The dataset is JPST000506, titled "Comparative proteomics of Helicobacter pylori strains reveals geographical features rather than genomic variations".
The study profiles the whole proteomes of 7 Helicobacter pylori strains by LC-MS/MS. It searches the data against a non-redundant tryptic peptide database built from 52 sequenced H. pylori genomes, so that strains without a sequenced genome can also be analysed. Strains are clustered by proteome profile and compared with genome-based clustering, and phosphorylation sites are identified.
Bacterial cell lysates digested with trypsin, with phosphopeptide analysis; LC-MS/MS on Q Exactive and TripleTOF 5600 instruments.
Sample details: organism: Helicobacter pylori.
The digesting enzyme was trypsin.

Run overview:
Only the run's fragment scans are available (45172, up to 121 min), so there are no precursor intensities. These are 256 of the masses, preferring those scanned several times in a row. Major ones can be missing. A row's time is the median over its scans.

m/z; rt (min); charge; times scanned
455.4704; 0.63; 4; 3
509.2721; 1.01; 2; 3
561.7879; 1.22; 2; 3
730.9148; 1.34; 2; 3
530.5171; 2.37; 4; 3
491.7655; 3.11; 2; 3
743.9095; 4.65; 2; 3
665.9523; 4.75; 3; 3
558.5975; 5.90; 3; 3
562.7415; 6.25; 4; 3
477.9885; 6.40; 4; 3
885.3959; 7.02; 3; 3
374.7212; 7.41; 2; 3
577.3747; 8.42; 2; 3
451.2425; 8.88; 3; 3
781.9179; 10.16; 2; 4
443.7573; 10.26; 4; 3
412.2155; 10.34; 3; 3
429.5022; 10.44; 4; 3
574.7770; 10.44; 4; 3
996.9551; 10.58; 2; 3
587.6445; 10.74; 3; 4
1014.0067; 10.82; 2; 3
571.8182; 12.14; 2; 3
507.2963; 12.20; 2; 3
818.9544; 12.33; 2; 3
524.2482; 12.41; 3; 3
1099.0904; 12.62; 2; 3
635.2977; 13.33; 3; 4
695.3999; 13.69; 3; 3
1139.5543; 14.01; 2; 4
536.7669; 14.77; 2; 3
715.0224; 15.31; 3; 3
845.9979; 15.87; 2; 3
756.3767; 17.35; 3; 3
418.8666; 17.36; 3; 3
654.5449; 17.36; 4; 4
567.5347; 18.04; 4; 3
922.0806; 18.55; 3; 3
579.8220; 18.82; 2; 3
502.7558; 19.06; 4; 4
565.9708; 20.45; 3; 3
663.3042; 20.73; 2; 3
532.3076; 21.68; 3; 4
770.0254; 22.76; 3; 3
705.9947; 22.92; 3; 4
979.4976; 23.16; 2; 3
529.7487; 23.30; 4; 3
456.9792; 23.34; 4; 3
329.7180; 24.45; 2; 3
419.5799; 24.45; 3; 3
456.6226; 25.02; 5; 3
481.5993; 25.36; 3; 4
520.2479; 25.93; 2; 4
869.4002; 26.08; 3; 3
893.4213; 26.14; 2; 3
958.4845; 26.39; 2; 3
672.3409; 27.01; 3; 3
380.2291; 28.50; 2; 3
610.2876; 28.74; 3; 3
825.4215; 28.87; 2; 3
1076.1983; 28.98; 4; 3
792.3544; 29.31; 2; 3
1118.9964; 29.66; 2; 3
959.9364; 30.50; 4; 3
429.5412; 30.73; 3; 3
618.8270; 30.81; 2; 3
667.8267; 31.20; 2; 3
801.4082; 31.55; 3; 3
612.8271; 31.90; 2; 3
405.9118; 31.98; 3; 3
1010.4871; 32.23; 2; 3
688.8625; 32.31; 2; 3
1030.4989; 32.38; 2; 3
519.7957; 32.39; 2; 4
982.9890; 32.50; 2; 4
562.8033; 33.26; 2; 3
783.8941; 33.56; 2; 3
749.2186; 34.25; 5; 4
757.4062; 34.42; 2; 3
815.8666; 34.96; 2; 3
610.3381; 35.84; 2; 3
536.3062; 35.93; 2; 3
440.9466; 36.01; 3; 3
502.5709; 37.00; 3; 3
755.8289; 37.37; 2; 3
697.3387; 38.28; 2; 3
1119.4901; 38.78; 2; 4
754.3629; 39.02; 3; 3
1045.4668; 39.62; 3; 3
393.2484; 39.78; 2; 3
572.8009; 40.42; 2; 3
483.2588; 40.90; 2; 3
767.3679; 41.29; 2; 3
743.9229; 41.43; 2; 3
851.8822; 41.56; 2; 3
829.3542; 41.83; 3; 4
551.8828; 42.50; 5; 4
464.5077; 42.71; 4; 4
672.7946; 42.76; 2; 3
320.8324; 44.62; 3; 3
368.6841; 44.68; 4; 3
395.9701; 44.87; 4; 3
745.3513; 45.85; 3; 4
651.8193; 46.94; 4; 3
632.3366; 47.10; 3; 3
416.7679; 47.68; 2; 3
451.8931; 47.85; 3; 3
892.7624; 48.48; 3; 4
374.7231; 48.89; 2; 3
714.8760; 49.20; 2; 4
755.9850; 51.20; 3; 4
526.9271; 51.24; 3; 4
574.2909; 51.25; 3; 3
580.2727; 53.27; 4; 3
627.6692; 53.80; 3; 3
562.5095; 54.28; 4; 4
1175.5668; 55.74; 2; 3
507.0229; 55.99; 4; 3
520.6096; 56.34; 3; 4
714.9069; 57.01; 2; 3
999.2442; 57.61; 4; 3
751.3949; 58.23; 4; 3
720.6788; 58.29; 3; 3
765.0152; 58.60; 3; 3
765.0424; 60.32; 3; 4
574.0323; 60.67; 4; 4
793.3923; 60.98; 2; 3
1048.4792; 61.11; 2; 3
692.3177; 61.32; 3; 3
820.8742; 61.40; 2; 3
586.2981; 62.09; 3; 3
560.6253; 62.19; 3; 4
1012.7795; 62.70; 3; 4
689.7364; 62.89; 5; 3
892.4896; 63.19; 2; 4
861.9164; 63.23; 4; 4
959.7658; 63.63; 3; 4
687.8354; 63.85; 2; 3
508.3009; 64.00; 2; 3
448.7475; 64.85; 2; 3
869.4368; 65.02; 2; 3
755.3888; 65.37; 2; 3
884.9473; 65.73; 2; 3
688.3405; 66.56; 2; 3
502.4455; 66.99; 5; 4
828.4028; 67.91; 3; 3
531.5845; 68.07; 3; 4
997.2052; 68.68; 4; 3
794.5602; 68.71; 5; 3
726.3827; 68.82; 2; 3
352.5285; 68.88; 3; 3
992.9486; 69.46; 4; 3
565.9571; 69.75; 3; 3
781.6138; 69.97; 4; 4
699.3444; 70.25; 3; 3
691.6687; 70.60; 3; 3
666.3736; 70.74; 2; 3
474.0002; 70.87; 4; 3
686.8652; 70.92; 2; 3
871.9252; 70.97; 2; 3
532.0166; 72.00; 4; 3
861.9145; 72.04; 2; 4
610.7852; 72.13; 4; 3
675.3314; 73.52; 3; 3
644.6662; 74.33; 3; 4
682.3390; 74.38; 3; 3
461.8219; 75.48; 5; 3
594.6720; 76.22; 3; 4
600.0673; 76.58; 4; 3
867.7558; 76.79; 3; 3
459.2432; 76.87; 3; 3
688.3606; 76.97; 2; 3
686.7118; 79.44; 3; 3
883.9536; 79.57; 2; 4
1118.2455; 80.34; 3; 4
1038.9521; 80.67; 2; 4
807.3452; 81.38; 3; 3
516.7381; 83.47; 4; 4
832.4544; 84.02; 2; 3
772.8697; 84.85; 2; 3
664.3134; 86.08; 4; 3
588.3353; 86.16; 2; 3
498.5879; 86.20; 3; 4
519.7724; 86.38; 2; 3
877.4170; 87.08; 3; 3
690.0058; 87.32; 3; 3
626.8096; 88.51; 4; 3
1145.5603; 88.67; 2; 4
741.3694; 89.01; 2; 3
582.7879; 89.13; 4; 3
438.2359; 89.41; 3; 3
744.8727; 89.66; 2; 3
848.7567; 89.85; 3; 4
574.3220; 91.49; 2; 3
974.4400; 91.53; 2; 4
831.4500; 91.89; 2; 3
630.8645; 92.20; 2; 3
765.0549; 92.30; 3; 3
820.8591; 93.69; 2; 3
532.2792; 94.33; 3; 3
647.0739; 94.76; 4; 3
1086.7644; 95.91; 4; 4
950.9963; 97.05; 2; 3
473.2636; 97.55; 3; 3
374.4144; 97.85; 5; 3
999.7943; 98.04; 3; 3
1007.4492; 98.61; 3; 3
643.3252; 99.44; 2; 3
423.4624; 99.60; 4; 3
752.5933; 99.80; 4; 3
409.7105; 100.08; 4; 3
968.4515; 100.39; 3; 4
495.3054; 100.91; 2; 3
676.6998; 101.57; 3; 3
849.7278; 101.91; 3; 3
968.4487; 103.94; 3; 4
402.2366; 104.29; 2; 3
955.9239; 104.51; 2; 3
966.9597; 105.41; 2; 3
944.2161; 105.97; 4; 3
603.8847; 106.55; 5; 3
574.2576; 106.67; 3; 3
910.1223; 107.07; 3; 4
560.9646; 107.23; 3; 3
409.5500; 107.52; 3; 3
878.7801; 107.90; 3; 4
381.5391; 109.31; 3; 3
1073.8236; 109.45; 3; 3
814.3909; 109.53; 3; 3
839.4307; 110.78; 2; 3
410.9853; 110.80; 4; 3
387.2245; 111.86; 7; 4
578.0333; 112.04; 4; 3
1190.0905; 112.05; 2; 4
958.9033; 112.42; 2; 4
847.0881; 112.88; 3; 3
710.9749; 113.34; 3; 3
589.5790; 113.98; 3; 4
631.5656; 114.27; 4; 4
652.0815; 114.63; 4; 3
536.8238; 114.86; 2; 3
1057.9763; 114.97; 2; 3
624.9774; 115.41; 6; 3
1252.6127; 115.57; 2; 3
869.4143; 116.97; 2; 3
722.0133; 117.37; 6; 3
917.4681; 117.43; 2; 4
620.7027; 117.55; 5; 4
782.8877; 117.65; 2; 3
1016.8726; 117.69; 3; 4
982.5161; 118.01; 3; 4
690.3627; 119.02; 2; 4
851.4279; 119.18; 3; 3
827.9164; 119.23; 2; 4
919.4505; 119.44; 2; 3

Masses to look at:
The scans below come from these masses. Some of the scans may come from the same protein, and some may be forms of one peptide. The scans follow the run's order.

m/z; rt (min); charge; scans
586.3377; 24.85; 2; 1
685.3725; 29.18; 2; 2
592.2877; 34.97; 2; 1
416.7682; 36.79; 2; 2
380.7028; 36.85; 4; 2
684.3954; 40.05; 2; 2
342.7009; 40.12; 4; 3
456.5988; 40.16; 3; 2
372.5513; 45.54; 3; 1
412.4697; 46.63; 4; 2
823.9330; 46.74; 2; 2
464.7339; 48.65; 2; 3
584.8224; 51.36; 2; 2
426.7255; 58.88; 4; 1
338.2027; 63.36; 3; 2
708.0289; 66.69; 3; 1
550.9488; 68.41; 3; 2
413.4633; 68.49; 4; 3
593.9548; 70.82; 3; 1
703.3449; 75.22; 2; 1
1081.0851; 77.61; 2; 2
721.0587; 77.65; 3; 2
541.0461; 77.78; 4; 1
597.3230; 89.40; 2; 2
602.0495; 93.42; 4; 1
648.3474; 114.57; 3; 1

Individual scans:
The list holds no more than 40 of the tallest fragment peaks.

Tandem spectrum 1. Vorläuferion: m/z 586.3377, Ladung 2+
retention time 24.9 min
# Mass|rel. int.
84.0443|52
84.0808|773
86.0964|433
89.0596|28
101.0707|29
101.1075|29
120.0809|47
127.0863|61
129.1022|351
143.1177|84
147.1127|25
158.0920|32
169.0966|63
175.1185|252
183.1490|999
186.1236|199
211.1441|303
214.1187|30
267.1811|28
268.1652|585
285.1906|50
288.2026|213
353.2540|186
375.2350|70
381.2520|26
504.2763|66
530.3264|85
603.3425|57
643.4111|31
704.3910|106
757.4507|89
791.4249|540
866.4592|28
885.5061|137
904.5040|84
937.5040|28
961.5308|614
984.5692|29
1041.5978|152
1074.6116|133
Call: PLGISTVETVR
Estimated confidence: almost certain, 99%
Alternatives: none found
Source protein: Chemotaxis protein CheY (AA973_01960, A0A1A9HAR0)
Fragment annotation:
a2 183.1490
y9 961.5308
b3 268.1652
y7 791.4249
imm(L/I) 86.0964
b2 211.1441
y1 175.1185
a4 353.2540
y10 1074.6116
y6 704.3910
y8 904.5040
y3 375.2350
y4 504.2763
y5 603.3425
imm(E-H2O) 84.0443
y1-NH3 158.0920
b4 381.2520

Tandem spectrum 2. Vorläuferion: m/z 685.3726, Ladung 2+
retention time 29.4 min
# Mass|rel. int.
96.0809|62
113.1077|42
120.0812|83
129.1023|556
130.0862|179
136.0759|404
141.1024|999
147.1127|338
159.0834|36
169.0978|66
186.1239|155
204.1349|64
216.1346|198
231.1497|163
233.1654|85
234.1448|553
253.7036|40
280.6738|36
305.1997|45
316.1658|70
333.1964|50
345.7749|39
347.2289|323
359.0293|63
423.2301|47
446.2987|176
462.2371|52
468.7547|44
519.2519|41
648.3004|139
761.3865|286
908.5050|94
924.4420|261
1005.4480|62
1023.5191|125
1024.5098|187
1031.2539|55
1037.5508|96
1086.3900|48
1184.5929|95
Call: FDTNFVSIVSLK
Estimated confidence: about even, 50%
Alternatives: none found
Source protein: DUF262 domain-containing protein (AA973_03875, A0A1A9HBN6), if the peptide is right
Fragment annotation:
y1-H2O 129.1023
y1 147.1127
y3 347.2289
b8 924.4420
y1-NH3 130.0862
y4 446.2987
b9 1023.5191
imm(F) 120.0812
internal-TNFV 462.2371

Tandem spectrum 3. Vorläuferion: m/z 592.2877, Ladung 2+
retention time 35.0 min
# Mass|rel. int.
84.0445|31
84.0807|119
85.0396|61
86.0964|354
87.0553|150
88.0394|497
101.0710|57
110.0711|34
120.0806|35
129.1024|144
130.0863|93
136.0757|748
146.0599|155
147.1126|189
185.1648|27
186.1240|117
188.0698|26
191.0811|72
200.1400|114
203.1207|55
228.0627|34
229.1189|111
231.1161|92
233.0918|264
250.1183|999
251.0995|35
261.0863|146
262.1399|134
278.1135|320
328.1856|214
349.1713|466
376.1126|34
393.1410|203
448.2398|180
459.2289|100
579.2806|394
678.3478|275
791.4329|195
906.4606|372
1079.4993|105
Call: NYDLVMVSDK
Estimated confidence: almost certain, 99%
Alternatives: none found
Source protein: Chemotaxis protein CheY (AA973_01960, A0A1A9HAR0)
Fragment annotation:
a2 250.1183
imm(Y) 136.0757
imm(D) 88.0394
y3 349.1713
y5 579.2806
y8 906.4606
imm(L/I) 86.0964
b2 278.1135
y6 678.3478
internal-DLV 328.1856
b3 393.1410
y7 791.4329
y1 147.1126
y4 448.2398
a1 87.0553
b2-NH3 261.0863
y1-H2O 129.1024
y2 262.1399
imm(K-NH3) 84.0807
internal-DL 229.1189
internal-DLVM 459.2289
y1-NH3 130.0863
internal-VM 231.1161
internal-VM-CO 203.1207
b3-NH3 376.1126

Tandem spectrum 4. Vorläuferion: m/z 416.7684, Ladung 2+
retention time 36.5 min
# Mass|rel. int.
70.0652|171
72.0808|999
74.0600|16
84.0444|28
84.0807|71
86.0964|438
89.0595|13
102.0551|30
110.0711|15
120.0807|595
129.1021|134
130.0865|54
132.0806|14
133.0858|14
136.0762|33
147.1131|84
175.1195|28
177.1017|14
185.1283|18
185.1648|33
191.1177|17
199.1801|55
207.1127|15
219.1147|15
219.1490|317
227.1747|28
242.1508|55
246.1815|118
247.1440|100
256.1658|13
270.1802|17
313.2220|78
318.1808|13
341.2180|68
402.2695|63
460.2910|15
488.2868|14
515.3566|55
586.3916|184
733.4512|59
Call: VFALGVVK
Estimated confidence: almost certain, 99%
Alternatives: none found
Source protein: Thiaminase II (tenA, A0A7K1NZY0)
Fragment annotation:
imm(V) 72.0808
imm(F) 120.0807
imm(L/I) 86.0964
a2 219.1490
y6 586.3916
y1-H2O 129.1021
y2 246.1815
b2 247.1440
y1 147.1131
imm(K-NH3) 84.0807
internal-ALGV 341.2180
y4 402.2695
y5 515.3566
internal-ALG 242.1508
y1-NH3 130.0865
internal-AL 185.1283
internal-FA-CO 191.1177
internal-LGV 270.1802
internal-FA 219.1147
a5 460.2910
b5 488.2868
b3 318.1808
internal-GVV 256.1658

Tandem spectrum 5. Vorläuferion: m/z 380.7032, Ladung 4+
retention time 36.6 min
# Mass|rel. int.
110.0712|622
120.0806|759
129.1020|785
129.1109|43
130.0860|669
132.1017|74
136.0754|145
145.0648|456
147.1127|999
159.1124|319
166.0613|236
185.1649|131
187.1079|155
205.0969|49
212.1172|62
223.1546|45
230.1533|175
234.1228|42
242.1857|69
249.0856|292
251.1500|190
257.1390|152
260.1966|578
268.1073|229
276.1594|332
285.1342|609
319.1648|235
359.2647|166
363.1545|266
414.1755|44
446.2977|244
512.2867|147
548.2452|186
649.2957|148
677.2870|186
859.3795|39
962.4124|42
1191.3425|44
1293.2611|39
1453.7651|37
Call: FHEFRDEISVLK
Estimated confidence: almost certain, 98%
Alternatives: none found
Source protein: DUF465 domain-containing protein (AA973_05620, A0A024C2Q9)
Fragment annotation:
y1 147.1127
y1-H2O 129.1020
imm(F) 120.0806
y1-NH3 130.0860
imm(H) 110.0712
b2 285.1342
y2 260.1966
internal-SV-CO 159.1124
y4 446.2977
internal-EFRD 548.2452
y3 359.2647
internal-SV 187.1079
a2 257.1390
y2-H2O 242.1857
b3 414.1755

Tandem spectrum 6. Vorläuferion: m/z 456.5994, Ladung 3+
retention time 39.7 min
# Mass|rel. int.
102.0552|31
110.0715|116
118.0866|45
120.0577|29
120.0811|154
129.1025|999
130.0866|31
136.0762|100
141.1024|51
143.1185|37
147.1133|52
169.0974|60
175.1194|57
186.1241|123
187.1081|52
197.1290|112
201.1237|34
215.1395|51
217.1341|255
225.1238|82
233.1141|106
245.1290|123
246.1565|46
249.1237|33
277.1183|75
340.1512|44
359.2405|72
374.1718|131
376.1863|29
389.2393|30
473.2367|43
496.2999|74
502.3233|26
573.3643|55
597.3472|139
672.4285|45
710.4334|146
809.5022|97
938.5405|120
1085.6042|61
Call: GKPFEVLTHLAR
Estimated confidence: almost certain, 99%
Alternatives: none found
Source protein: Chemotaxis protein CheY (AA973_01960, A0A1A9HAR0)
Fragment annotation:
imm(F) 120.0811
y6 710.4334
y5 597.3472
internal-PFE 374.1718
b2 186.1241
y8 938.5405
imm(H) 110.0715
y7 809.5022
y4 496.2999
y3 359.2405
y9 1085.6042
b2-NH3 169.0974
y1 175.1194
y2 246.1565
internal-PFEV 473.2367
imm(E) 102.0552
internal-FEV 376.1863

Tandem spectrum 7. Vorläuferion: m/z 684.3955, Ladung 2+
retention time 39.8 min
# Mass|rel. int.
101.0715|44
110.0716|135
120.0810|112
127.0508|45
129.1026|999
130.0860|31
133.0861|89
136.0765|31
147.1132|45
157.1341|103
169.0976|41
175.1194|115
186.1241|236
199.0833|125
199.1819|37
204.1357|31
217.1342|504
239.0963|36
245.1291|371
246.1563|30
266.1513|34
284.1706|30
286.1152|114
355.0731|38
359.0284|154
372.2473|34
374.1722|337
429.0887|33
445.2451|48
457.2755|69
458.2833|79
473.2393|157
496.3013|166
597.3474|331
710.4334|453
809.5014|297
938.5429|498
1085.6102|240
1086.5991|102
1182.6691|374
The same neutral mass as scan 6, in a different charge state and at about the same time. Shared peaks include scan 6's y1, y2, y4, y5, y6, y7, y8 and y9.
Call: GKPFEVLTHLAR
Estimated confidence: almost certain, 99%
Alternatives: none found
Source protein: Chemotaxis protein CheY (AA973_01960, A0A1A9HAR0)
Fragment annotation:
internal-PF-CO 217.1342
y8 938.5429
y6 710.4334
y10 1182.6691
internal-PF 245.1291
internal-PFE 374.1722
y5 597.3474
y7 809.5014
y9 1085.6102
b2 186.1241
y4 496.3013
internal-PFEV 473.2393
imm(H) 110.0716
y1 175.1194
imm(F) 120.0810
b2-NH3 169.0976
b3-NH3 266.1513
y2 246.1563

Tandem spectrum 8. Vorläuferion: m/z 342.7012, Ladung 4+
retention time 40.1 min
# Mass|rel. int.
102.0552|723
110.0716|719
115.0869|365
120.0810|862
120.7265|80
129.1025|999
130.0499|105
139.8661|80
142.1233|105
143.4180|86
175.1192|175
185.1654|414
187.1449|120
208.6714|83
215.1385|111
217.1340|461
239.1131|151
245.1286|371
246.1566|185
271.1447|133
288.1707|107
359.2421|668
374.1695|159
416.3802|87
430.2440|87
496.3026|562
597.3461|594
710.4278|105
The same neutral mass as scan 6, in a different charge state and at about the same time. Recurring here: scan 6's y1, y2, y3, y4, y5 and y6.
Call: GKPFEVLTHLAR
Estimated confidence: almost certain, 99%
Alternatives: none found
Source protein: Chemotaxis protein CheY (AA973_01960, A0A1A9HAR0)
Fragment annotation:
imm(F) 120.0810
imm(E) 102.0552
imm(H) 110.0716
y3 359.2421
y5 597.3461
y4 496.3026
internal-PF-CO 217.1340
internal-PF 245.1286
y2 246.1566
y1 175.1192
internal-PFE 374.1695
internal-TH 239.1131
b5-H2O^2+ 271.1447
internal-LT-CO 187.1449
internal-LT 215.1385
y6 710.4278
b4 430.2440

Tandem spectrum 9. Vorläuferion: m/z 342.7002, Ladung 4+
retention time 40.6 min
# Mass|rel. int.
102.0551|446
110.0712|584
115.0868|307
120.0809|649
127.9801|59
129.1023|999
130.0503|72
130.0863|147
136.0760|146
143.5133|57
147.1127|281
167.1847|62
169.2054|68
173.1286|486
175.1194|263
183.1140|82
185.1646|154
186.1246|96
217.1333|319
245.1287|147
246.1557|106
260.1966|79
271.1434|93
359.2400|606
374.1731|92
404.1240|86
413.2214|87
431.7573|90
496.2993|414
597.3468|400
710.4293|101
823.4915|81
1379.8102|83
Same precursor as scan 8. Recurring here: scan 8's y1, y2, y3, y4, y5 and y6.
Call: GKPFEVLTHLAR
Estimated confidence: almost certain, 99%
Alternatives: none found
Source protein: Chemotaxis protein CheY (AA973_01960, A0A1A9HAR0)
Fragment annotation:
imm(F) 120.0809
y3 359.2400
imm(H) 110.0712
imm(E) 102.0551
y4 496.2993
y5 597.3468
internal-PF-CO 217.1333
y1 175.1194
internal-PF 245.1287
y2 246.1557
y6 710.4293
b2 186.1246
b5-H2O^2+ 271.1434
internal-PFE 374.1731
b4-NH3 413.2214

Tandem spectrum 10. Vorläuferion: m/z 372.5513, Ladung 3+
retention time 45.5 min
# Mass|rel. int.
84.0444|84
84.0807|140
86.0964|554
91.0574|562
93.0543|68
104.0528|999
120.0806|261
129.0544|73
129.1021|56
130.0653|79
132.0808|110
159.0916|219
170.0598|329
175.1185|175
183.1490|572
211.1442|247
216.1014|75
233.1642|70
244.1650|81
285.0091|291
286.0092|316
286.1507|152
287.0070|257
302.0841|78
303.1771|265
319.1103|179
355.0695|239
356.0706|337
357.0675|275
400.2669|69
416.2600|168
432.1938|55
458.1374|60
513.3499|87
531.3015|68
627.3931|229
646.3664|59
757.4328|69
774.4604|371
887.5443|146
Call: MPLFNLRPK
Estimated confidence: almost certain, 99%
Alternatives: none found
Source protein: Purine-nucleoside phosphorylase (HGK51_01895, A0ABD7CBY2)
Fragment annotation:
imm(M) 104.0528
imm(L/I) 86.0964
y6 774.4604
imm(F) 120.0806
y5 627.3931
y7 887.5443
imm(K-NH3) 84.0807
y4 513.3499
y2 244.1650
y6-NH3 757.4328
y3 400.2669
internal-FNLR 531.3015
y1-H2O 129.1021

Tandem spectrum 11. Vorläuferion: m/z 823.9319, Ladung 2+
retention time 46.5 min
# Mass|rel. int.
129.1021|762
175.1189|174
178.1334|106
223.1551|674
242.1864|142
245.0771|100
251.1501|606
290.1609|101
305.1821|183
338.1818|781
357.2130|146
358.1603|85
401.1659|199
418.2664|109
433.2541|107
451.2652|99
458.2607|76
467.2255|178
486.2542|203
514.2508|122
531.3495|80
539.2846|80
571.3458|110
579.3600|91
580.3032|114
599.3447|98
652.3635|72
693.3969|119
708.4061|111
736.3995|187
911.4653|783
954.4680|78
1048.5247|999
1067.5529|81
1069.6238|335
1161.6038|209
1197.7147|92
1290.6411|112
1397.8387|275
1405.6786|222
Call: LKDEIHSMIIEYR
Estimated confidence: almost certain, 99%
Alternatives: none found
Source protein: DUF465 domain-containing protein (AA973_05620, A0A024C2Q9)
Fragment annotation:
y8 1048.5247
y7 911.4653
y2 338.1818
y11 1405.6786
y9 1161.6038
b4 486.2542
b6 736.3995
y3 467.2255
y1 175.1189
b3 357.2130
b2 242.1864
y5 693.3969
y4 580.3032
y10 1290.6411
a6 708.4061
a5 571.3458
internal-DE 245.0771
b5 599.3447
internal-DEI 358.1603
b9 1067.5529
b8 954.4680
a4 458.2607
Further peaks fit a co-eluting peptide: HISIKPNDLVIISAK (2+), giving b2 251.1501, y3 305.1821, y4 418.2664, b4 451.2652, y5 531.3495, b5 579.3600, y10 1069.6238, y11 1197.7147, y13 1397.8387

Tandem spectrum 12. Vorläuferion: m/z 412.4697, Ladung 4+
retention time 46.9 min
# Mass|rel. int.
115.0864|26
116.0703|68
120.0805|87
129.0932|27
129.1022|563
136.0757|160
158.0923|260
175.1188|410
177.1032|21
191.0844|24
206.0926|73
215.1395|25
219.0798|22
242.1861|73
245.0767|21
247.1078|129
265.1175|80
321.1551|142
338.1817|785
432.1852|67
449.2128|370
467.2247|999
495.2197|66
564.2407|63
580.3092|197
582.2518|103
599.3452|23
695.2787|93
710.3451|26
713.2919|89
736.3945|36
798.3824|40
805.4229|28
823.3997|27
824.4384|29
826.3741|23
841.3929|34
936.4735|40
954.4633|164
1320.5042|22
Same neutral mass as scan 11, at another charge and at about the same time. Shared peaks include scan 11's b2, b5, b6, b8, y1, y2, y3 and y4.
Call: LKDEIHSMIIEYR
Estimated confidence: almost certain, 98%
Alternatives: none found
Source protein: DUF465 domain-containing protein (AA973_05620, A0A024C2Q9)
Fragment annotation:
y3 467.2247
y2 338.1817
y1 175.1188
y3-H2O 449.2128
y1-NH3 158.0923
y4 580.3092
b8 954.4633
imm(Y) 136.0757
y2-NH3 321.1551
b2 242.1861
internal-DEIH 495.2197
b6 736.3945
y6 824.4384
b7-H2O 805.4229
internal-SM-CO 191.0844
b5 599.3452
internal-SM 219.0798
internal-DE 245.0767

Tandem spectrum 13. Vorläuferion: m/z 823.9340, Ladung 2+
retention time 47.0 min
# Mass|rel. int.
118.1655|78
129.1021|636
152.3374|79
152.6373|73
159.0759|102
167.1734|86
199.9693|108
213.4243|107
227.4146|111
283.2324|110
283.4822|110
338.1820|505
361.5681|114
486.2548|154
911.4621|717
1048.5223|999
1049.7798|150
Same precursor as scan 11. Shared peaks include that scan's b4, y2, y7 and y8.
Call: LKDEIHSMIIEYR
Estimated confidence: highly likely, 85%
Alternatives: none found
Source protein: DUF465 domain-containing protein (AA973_05620, A0A024C2Q9)
Fragment annotation:
y8 1048.5223
y7 911.4621
y2 338.1820
b4 486.2548

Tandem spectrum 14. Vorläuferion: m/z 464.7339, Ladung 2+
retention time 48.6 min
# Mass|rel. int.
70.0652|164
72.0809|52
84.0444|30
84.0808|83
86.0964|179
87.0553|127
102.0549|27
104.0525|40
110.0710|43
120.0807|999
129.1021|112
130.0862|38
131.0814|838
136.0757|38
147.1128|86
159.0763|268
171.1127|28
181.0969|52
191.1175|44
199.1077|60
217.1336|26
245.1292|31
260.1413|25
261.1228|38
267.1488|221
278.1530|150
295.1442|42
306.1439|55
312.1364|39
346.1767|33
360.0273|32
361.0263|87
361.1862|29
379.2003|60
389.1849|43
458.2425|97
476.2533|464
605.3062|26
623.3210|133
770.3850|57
Call: SAFFPTMK
Estimated confidence: almost certain, 99%
Alternatives: none found
Source protein: CvpA family protein (F7218_00235, A0A7K1NYQ1)
Fragment annotation:
imm(F) 120.0807
a2 131.0814
y4 476.2533
b2 159.0763
internal-FF-CO 267.1488
imm(P) 70.0652
y2 278.1530
y5 623.3210
y1-H2O 129.1021
y4-H2O 458.2425
y1 147.1128
imm(K-NH3) 84.0808
internal-PT 199.1077
y3 379.2003
y6 770.3850
b3 306.1439
internal-PT-H2O 181.0969
internal-FF 295.1442
imm(M) 104.0525
y2-NH3 261.1228
y1-NH3 130.0862
internal-FPT 346.1767
internal-FP 245.1292
y3-H2O 361.1862
internal-PT-CO 171.1127
y5-H2O 605.3062
internal-FP-CO 217.1336
y2-H2O 260.1413

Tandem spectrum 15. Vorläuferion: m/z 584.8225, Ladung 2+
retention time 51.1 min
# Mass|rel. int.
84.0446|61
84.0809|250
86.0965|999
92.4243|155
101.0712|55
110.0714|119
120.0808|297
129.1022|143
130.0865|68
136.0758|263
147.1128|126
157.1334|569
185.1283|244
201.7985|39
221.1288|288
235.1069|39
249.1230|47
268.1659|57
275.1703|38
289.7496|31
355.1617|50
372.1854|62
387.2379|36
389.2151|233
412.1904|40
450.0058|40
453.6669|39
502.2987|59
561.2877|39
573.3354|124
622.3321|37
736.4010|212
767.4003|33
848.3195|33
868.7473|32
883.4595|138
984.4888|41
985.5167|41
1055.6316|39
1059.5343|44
Call: ALTFYAINQK
Estimated confidence: almost certain, 99%
Alternatives: none found
Source protein: Purine-nucleoside phosphorylase (HGK51_01895, A0ABD7CBY2)
Fragment annotation:
imm(L/I) 86.0965
a2 157.1334
imm(F) 120.0808
internal-TF-CO 221.1288
imm(Y) 136.0758
imm(K-NH3) 84.0809
b2 185.1283
y3 389.2151
y6 736.4010
y1-H2O 129.1022
y7 883.4595
y1 147.1128
y5 573.3354
y1-NH3 130.0865
y3-NH3 372.1854
imm(Q-NH3) 84.0446
y4 502.2987
b3-H2O 268.1659
imm(Q) 101.0712
internal-TF 249.1230
internal-YA 235.1069
y2 275.1703

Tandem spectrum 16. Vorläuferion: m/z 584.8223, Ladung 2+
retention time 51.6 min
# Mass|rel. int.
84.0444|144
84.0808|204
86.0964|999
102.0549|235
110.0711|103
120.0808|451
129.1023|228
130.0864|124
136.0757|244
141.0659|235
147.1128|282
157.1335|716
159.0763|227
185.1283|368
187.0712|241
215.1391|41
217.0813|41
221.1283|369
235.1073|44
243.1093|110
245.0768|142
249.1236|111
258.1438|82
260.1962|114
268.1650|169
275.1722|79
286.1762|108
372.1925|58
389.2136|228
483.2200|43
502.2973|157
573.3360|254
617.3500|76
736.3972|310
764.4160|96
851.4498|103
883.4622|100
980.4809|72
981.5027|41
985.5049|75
The same precursor as scan 15. Recurring here: that scan's b2, y1, y2, y3, y4, y5, y6 and y7.
Call: ALTFYAINQK
Estimated confidence: almost certain, 99%
Alternatives: none found
Source protein: Purine-nucleoside phosphorylase (HGK51_01895, A0ABD7CBY2)
Fragment annotation:
imm(L/I) 86.0964
a2 157.1335
imm(F) 120.0808
internal-TF-CO 221.1283
b2 185.1283
y6 736.3972
y1 147.1128
y5 573.3360
imm(Y) 136.0757
y3 389.2136
y1-H2O 129.1023
imm(K-NH3) 84.0808
b3-H2O 268.1650
y4 502.2973
imm(Q-NH3) 84.0444
y1-NH3 130.0864
internal-TF 249.1236
internal-NQ 243.1093
b3 286.1762
y7 883.4622
y2-NH3 258.1438
y2 275.1722
internal-YA 235.1073
internal-TFYA 483.2200
internal-LT 215.1391

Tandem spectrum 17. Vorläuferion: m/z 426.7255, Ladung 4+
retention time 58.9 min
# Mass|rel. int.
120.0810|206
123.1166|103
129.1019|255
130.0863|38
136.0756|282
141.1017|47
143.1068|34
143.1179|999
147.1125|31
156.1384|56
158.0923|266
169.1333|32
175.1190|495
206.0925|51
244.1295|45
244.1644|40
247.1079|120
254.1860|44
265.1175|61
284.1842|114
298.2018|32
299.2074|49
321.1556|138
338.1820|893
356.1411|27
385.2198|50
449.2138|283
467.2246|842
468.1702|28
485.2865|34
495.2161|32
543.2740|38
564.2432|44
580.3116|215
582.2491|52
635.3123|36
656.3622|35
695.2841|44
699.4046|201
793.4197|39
Against scan 12, this peptide measures about 57.02 Da heavier. Shared peaks include scan 12's y1, y2, y3 and y4. Shifted by that mass: scan 12's b2 to 299.2074, b5 to 656.3622, b6 to 793.4197.
Call: (cam)-LKDEIHSMIIEYR
Estimated confidence: more likely than not, 65%
Alternatives: LK(cam)DEIHSMIIEYR - less likely, 5%
Source protein: DUF465 domain-containing protein (AA973_05620, A0A024C2Q9), if the peptide is right
Fragment annotation (first sequence):
a1 143.1179
y2 338.1820
y3 467.2246
y1 175.1190
y3-H2O 449.2138
imm(Y) 136.0756
y1-NH3 158.0923
y4 580.3116
y2-NH3 321.1556
b2 299.2074
b2-H2O^2+ 141.1017
internal-KD 244.1295
b6 793.4197
b4 543.2740
b5 656.3622
internal-DEIH 495.2161
internal-HSM 356.1411

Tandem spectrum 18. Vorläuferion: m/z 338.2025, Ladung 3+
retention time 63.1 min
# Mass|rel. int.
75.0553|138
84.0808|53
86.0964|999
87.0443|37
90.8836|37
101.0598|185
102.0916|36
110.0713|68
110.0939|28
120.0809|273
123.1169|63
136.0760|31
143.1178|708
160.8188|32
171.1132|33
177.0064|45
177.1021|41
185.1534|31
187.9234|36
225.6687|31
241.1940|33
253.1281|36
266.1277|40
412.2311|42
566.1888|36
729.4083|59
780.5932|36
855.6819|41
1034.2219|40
Call: GILGFLHQK
Estimated confidence: more likely than not, 80%
Alternatives: none found
Source protein: Cation:proton antiporter (F7218_01735, A0A0L0Q4Y5), if the peptide is right
Fragment annotation:
imm(L/I) 86.0964
a2 143.1178
imm(F) 120.0809
imm(H) 110.0713
y6 729.4083
imm(K-NH3) 84.0808
y3 412.2311
b2 171.1132

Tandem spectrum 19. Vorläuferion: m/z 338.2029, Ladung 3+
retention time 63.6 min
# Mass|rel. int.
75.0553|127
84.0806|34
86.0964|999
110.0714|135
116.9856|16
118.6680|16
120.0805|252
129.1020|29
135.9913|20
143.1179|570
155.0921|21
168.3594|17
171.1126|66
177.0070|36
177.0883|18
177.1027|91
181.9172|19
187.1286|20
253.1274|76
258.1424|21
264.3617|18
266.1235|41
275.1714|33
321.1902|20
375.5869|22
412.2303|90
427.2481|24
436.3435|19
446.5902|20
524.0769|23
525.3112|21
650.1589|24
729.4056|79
Call: GILGFLHQK
Estimated confidence: almost certain, 99%
Alternatives: none found
Source protein: Cation:proton antiporter (F7218_01735, A0A0L0Q4Y5)
Fragment annotation:
imm(L/I) 86.0964
a2 143.1179
imm(F) 120.0805
imm(H) 110.0714
y3 412.2303
y6 729.4056
b2 171.1126
internal-HQ 266.1235
imm(K-NH3) 84.0806
y2 275.1714
y1-H2O 129.1020
y4 525.3112
y2-NH3 258.1424

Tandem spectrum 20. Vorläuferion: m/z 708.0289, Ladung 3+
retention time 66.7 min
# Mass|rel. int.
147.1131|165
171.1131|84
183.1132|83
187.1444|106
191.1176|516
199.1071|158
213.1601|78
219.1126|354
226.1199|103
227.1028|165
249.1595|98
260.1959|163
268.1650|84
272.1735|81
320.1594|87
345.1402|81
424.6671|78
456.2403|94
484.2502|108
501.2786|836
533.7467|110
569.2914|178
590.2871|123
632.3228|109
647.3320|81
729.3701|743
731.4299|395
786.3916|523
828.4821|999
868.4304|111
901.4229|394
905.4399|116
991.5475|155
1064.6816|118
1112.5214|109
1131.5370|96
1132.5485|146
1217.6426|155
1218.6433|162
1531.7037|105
Call: FATLDKNDPEYPTIQEIK
Estimated confidence: highly likely, 90%
Alternatives: none found
Source protein: a variant or close relative of Purine-nucleoside phosphorylase (HGK51_01895, A0ABD7CBY2)
Fragment annotation:
y7 828.4821
a2 191.1176
y6 731.4299
b2 219.1126
internal-PTIQE 569.2914
y1 147.1131
y2 260.1959
y10 isotope 1218.6433
y8 991.5475
y10 1217.6426
b8 905.4399
b10 1131.5370
b3 320.1594

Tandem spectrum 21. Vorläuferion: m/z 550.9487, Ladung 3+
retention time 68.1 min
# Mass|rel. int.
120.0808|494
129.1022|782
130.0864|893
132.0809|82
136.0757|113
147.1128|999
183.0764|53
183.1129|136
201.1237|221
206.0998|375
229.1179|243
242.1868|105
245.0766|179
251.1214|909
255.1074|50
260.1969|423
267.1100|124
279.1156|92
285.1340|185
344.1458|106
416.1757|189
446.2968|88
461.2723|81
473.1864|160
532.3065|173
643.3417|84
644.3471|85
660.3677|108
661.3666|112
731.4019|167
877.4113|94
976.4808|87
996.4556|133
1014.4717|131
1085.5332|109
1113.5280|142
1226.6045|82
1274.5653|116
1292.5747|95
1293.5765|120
Relative to scan 5, this peptide measures about 131.04 Da heavier. The peaks in common include scan 5's y1, y2 and y4. Moved by the same mass: scan 5's b2 to 416.1757 (b3 here).
Call: MFHEFRDEISVLK
Estimated confidence: almost certain, 99%
Alternatives: none found
Source protein: DUF465 domain-containing protein (AA973_05620, A0A024C2Q9)
Fragment annotation:
y1 147.1128
a2 251.1214
y1-NH3 130.0864
y1-H2O 129.1022
imm(F) 120.0808
y2 260.1969
internal-IS 201.1237
b3 416.1757
internal-FH 285.1340
internal-DE 245.0766
internal-IS-H2O 183.1129
internal-HE 267.1100
b10 isotope 1293.5765
b10-H2O 1274.5653
y2-H2O 242.1868
b10 1292.5747
b2 279.1156
y4 446.2968

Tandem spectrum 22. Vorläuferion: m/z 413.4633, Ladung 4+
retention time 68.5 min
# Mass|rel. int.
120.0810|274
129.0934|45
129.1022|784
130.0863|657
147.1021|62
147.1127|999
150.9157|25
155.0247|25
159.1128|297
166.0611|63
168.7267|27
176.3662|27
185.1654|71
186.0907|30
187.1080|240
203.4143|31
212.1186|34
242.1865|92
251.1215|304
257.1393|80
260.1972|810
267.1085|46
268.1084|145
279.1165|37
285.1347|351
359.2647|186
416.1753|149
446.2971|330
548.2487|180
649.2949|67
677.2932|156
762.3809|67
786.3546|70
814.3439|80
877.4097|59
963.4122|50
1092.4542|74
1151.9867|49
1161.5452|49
Same neutral mass as scan 21, in a different charge state and at about the same time. Shared peaks include that scan's b2, b3, y1, y2 and y4.
Call: MFHEFRDEISVLK
Estimated confidence: almost certain, 99%
Alternatives: none found
Source protein: DUF465 domain-containing protein (AA973_05620, A0A024C2Q9)
Fragment annotation:
y1 147.1127
y2 260.1972
y1-H2O 129.1022
y1-NH3 130.0863
internal-FH 285.1347
y4 446.2971
a2 251.1215
internal-SV-CO 159.1128
imm(F) 120.0810
internal-SV 187.1080
y3 359.2647
internal-EFRD 548.2487
b3 416.1753
y2-H2O 242.1865
internal-FH-CO 257.1393
b8 1092.4542
b7 963.4122
internal-HE 267.1085
b2 279.1165

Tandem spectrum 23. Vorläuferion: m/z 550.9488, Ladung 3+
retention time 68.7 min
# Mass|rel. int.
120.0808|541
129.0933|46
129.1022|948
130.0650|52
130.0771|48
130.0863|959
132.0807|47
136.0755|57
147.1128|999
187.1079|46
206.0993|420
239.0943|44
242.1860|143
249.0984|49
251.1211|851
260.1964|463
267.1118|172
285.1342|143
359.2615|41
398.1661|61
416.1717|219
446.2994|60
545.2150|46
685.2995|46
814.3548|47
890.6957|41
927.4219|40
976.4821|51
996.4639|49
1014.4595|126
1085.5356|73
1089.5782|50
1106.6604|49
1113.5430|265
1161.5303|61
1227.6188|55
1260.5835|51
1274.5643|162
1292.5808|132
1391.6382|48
Same precursor as scan 21. Shared peaks include scan 21's b3, b10, y1, y2 and y4.
Call: MFHEFRDEISVLK
Estimated confidence: almost certain, 99%
Alternatives: none found
Source protein: DUF465 domain-containing protein (AA973_05620, A0A024C2Q9)
Fragment annotation:
y1 147.1128
y1-NH3 130.0863
y1-H2O 129.1022
a2 251.1211
imm(F) 120.0808
y2 260.1964
b3 416.1717
b10-H2O 1274.5643
internal-FH 285.1342
y2-H2O 242.1860
b10 1292.5808
b3-H2O 398.1661
y4 446.2994
y9-NH3 1089.5782
b11 1391.6382
internal-SV 187.1079
b4 545.2150
y3 359.2615

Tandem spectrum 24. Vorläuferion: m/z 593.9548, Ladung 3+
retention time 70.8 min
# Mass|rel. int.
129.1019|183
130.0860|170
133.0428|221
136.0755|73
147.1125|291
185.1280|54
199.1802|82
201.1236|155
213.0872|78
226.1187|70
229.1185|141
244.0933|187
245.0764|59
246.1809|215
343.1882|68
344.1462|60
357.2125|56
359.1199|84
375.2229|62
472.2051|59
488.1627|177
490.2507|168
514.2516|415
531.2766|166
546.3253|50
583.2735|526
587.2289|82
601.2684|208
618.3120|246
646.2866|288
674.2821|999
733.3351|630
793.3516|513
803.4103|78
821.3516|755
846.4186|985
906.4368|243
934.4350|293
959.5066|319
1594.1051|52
Call: RWGNC(cam)FIIDQDEVK
Estimated confidence: almost certain, 99%
Alternatives: none found
Source protein: Purine-nucleoside phosphorylase (HGK51_01895, A0ABD7CBY2)
Fragment annotation:
b5 674.2821
y7 846.4186
b6 821.3516
y6 733.3351
a6 793.3516
b4 514.2516
y8 959.5066
b7 934.4350
y1 147.1125
a5 646.2866
y5 618.3120
a7 906.4368
imm(C(cam)) 133.0428
y2 246.1809
internal-DQ 244.0933
y1-H2O 129.1019
internal-DQDE 488.1627
y1-NH3 130.0860
y4 490.2507
internal-ID-CO 201.1236
internal-ID 229.1185
internal-DQD 359.1199
b2 343.1882
y3 375.2229
internal-DEV 344.1462
internal-IDQD 472.2051
internal-DE 245.0764
y3-H2O 357.2125

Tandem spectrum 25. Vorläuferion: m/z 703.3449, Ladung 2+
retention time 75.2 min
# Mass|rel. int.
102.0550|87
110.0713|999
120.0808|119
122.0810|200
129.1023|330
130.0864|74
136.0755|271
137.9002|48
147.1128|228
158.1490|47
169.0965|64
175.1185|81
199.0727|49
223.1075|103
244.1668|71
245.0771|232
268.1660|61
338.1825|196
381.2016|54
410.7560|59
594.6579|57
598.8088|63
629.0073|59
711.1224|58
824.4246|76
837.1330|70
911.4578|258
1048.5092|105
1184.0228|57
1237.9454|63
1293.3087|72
Compared with scan 11, this peptide measures about 241.17 Da lighter. Recurring here: that scan's y1, y2, y7 and y8. Shifted by that mass: that scan's b4 to 245.0771 (b2 here).
Call: DEIHSMIIEYR
Estimated confidence: almost certain, 99%
Alternatives: none found
Source protein: DUF465 domain-containing protein (AA973_05620, A0A024C2Q9)
Fragment annotation:
imm(H) 110.0713
imm(Y) 136.0755
y7 911.4578
b2 245.0771
y2 338.1825
y8 1048.5092
imm(E) 102.0550
y1 175.1185
y6 824.4246

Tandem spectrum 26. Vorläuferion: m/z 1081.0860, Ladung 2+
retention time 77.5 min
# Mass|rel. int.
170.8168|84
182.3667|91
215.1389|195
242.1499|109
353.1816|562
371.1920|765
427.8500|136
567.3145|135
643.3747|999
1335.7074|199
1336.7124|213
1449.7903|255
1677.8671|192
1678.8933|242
Call: ELQITQIELQNAHPTLANK
Estimated confidence: about even, 60%
Alternatives: none found
Source protein: a variant or close relative of Thiaminase II (tenA, A0A7K1NZY0), if the peptide is right
Fragment annotation:
y6 643.3747
b3 371.1920
b3-H2O 353.1816
y12 isotope 1336.7124
y12 1335.7074
a2 215.1389
y15 1677.8671
b5-H2O 567.3145
internal-LQ 242.1499

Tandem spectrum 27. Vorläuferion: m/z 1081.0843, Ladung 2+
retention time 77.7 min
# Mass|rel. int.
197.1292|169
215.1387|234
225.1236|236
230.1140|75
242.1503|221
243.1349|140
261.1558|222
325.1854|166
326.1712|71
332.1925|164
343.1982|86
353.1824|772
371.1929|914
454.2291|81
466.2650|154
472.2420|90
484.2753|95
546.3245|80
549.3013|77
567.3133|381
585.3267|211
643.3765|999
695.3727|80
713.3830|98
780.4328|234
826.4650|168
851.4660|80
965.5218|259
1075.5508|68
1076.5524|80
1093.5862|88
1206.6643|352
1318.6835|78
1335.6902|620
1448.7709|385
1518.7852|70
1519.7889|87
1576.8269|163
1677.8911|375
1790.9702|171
Call: ELQITQIELQNAHPTLANK
Estimated confidence: almost certain, 99%
Alternatives: none found
Source protein: a variant or close relative of Thiaminase II (tenA, A0A7K1NZY0)
Fragment annotation:
y6 643.3765
b3 371.1929
b3-H2O 353.1824
y12 1335.6902
y13 1448.7709
b5-H2O 567.3133
y15 1677.8911
y11 1206.6643
y9 965.5218
b2-H2O 225.1236
y7 780.4328
a2 215.1387
y2 261.1558
internal-LQ 242.1503
b5 585.3267
y16 1790.9702
b7 826.4650
y3 332.1925
y14 1576.8269
b4-H2O 466.2650
b2 243.1349
b6 713.3830
b4 484.2753
internal-TQIE 472.2420
y10 1093.5862
b13 isotope 1519.7889
a3 343.1982
y8 851.4660
b6-H2O 695.3727
y10-NH3 1076.5524
y5 546.3245
y12-NH3 1318.6835
internal-TQ 230.1140
b13 1518.7852
y10-H2O 1075.5508

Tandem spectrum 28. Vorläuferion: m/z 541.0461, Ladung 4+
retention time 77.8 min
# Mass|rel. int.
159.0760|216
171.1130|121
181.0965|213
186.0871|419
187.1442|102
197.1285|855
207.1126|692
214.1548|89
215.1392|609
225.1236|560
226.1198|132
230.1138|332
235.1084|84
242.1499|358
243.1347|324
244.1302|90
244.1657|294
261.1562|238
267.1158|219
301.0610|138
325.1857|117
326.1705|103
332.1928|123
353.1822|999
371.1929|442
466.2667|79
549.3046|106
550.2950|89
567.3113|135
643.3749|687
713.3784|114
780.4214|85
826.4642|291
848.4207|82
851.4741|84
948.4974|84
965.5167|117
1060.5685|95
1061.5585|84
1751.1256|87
Same neutral mass as scan 27, at another charge and at about the same time. Recurring here: scan 27's b3, b6, b7, y2, y3, y6, y8 and y9.
Call: ELQITQIELQNAHPTLANK
Estimated confidence: almost certain, 99%
Alternatives: none found
Source protein: a variant or close relative of Thiaminase II (tenA, A0A7K1NZY0)
Fragment annotation:
b3-H2O 353.1822
y6 643.3749
a2 215.1392
b2-H2O 225.1236
b3 371.1929
internal-NA 186.0871
internal-LQ 242.1499
internal-TQ 230.1138
b2 243.1347
b7 826.4642
y2 261.1562
b5-H2O 567.3113
y3 332.1928
y9 965.5167
b6 713.3784
y2-NH3 244.1302
internal-LQ-CO 214.1548
y8 851.4741
y9-NH3 948.4974
b4-H2O 466.2667

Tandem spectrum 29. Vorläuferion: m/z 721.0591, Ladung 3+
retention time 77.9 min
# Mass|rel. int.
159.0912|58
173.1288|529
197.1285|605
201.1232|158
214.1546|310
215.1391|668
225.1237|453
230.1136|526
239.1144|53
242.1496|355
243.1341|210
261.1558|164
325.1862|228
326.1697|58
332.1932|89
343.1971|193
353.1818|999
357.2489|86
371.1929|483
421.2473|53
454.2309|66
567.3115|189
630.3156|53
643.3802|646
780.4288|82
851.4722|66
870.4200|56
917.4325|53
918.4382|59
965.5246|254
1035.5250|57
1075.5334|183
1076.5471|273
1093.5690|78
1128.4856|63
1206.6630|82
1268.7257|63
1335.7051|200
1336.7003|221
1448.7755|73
The same neutral mass as scan 28, in a different charge state and at about the same time. Shared peaks include scan 28's b2, b3, y2, y3, y6, y8 and y9.
Call: ELQITQIELQNAHPTLANK
Estimated confidence: almost certain, 99%
Alternatives: none found
Source protein: a variant or close relative of Thiaminase II (tenA, A0A7K1NZY0)
Fragment annotation:
b3-H2O 353.1818
a2 215.1391
y6 643.3802
internal-TQ 230.1136
b3 371.1929
b2-H2O 225.1237
internal-LQ 242.1496
internal-LQ-CO 214.1546
y10-NH3 1076.5471
y9 965.5246
y12 isotope 1336.7003
b2 243.1341
y12 1335.7051
a3 343.1971
b5-H2O 567.3115
y2 261.1558
y3 332.1932
y7 780.4288
y11 1206.6630
y10 1093.5690
y13 1448.7755
y8 851.4722

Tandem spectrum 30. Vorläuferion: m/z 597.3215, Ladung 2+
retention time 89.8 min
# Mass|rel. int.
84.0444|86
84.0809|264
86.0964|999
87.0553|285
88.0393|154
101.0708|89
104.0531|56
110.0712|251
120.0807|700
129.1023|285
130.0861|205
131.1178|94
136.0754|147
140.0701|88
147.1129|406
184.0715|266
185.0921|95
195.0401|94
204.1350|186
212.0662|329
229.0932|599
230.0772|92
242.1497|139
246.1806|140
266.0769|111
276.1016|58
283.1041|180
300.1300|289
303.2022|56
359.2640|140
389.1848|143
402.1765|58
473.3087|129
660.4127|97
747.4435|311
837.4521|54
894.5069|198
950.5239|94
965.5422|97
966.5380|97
Call: NNAFSGMILVK
Estimated confidence: almost certain, 99%
Alternatives: none found
Source protein: Purine-nucleoside phosphorylase (HGK51_01895, A0ABD7CBY2)
Fragment annotation:
imm(L/I) 86.0964
imm(F) 120.0807
b2 229.0932
y1 147.1129
b2-NH3 212.0662
y7 747.4435
b3 300.1300
a1 87.0553
y1-H2O 129.1023
imm(K-NH3) 84.0809
y1-NH3 130.0861
y8 894.5069
b3-NH3 283.1041
internal-SGMI 389.1848
y3 359.2640
y2 246.1806
y9 isotope 966.5380
y6 660.4127
y9 965.5422
internal-SGM 276.1016
imm(M) 104.0531

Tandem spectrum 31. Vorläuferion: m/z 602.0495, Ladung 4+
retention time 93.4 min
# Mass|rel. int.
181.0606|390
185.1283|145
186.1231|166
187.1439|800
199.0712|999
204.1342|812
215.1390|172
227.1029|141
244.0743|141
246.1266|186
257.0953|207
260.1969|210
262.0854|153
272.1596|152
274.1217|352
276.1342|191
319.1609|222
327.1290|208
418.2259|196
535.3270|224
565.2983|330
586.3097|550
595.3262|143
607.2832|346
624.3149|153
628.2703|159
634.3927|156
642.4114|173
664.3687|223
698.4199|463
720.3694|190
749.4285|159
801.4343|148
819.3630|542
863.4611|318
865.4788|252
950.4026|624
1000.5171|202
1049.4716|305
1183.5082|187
Call: unassigned

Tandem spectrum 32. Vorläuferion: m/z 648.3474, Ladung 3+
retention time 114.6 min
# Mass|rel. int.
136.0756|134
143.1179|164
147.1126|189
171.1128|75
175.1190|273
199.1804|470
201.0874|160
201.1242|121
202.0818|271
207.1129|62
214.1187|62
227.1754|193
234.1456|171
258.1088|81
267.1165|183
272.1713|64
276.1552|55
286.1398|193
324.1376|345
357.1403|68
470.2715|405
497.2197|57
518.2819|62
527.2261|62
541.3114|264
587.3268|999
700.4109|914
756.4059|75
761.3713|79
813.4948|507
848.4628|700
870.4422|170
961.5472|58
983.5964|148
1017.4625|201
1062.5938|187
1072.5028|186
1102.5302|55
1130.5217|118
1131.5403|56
Call: unassigned

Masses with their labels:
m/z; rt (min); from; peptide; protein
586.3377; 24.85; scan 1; PLGISTVETVR; Chemotaxis protein CheY (A0A1A9HAR0)
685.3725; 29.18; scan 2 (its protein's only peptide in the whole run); FDTNFVSIVSLK (only a guess); DUF262 domain-containing protein (A0A1A9HBN6), if the peptide is right (rests on one peptide)
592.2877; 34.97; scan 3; NYDLVMVSDK; Chemotaxis protein CheY (A0A1A9HAR0)
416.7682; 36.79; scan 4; VFALGVVK; tenA
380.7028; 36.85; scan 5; FHEFRDEISVLK; DUF465 domain-containing protein (A0A024C2Q9)
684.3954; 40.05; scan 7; GKPFEVLTHLAR; Chemotaxis protein CheY (A0A1A9HAR0)
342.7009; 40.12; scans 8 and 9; GKPFEVLTHLAR; Chemotaxis protein CheY (A0A1A9HAR0)
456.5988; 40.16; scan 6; GKPFEVLTHLAR; Chemotaxis protein CheY (A0A1A9HAR0)
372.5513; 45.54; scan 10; MPLFNLRPK; Purine-nucleoside phosphorylase (A0ABD7CBY2)
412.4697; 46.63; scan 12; LKDEIHSMIIEYR; DUF465 domain-containing protein (A0A024C2Q9)
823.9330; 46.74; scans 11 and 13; LKDEIHSMIIEYR; DUF465 domain-containing protein (A0A024C2Q9)
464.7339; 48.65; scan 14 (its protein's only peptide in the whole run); SAFFPTMK; CvpA family protein (A0A7K1NYQ1) (rests on one peptide)
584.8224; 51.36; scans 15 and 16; ALTFYAINQK; Purine-nucleoside phosphorylase (A0ABD7CBY2)
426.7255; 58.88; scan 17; (cam)-LKDEIHSMIIEYR (uncertain); DUF465 domain-containing protein (A0A024C2Q9), if the peptide is right
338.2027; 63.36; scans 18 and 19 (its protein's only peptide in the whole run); GILGFLHQK; Cation:proton antiporter (A0A0L0Q4Y5) (rests on one peptide)
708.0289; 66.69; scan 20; FATLDKNDPEYPTIQEIK; a variant or close relative of Purine-nucleoside phosphorylase (A0ABD7CBY2)
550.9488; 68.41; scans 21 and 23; MFHEFRDEISVLK; DUF465 domain-containing protein (A0A024C2Q9)
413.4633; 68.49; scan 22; MFHEFRDEISVLK; DUF465 domain-containing protein (A0A024C2Q9)
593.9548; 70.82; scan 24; RWGNC(cam)FIIDQDEVK; Purine-nucleoside phosphorylase (A0ABD7CBY2)
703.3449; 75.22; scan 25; DEIHSMIIEYR; DUF465 domain-containing protein (A0A024C2Q9)
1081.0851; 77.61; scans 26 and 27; ELQITQIELQNAHPTLANK; a variant or close relative of tenA
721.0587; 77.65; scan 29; ELQITQIELQNAHPTLANK; a variant or close relative of tenA
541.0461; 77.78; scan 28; ELQITQIELQNAHPTLANK; a variant or close relative of tenA
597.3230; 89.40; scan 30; NNAFSGMILVK; Purine-nucleoside phosphorylase (A0ABD7CBY2)
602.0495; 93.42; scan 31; unlabelled; -
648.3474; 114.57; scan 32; unlabelled; -

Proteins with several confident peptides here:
- Scans 1, 3, 6, 7, 8 and 9: 3 peptides of Chemotaxis protein CheY (AA973_01960, A0A1A9HAR0). These scans cover residues 44-53, 146-157 and 198-208 of its 223 residues.
- Scans 4, 27, 28 and 29: 2 peptides of Thiaminase II (tenA, A0A7K1NZY0) or of its close relatives. Scan 26 may belong here too.
- Scans 5, 11, 12, 13, 21, 22, 23 and 25: 4 peptides of DUF465 domain-containing protein (AA973_05620, A0A024C2Q9). These scans cover residues 1-13 and 56-68 of its 76 residues. Scan 17 may belong here too.
- Scans 10, 15, 16, 20, 24 and 30: 5 peptides of Purine-nucleoside phosphorylase (HGK51_01895, A0ABD7CBY2) or of its close relatives.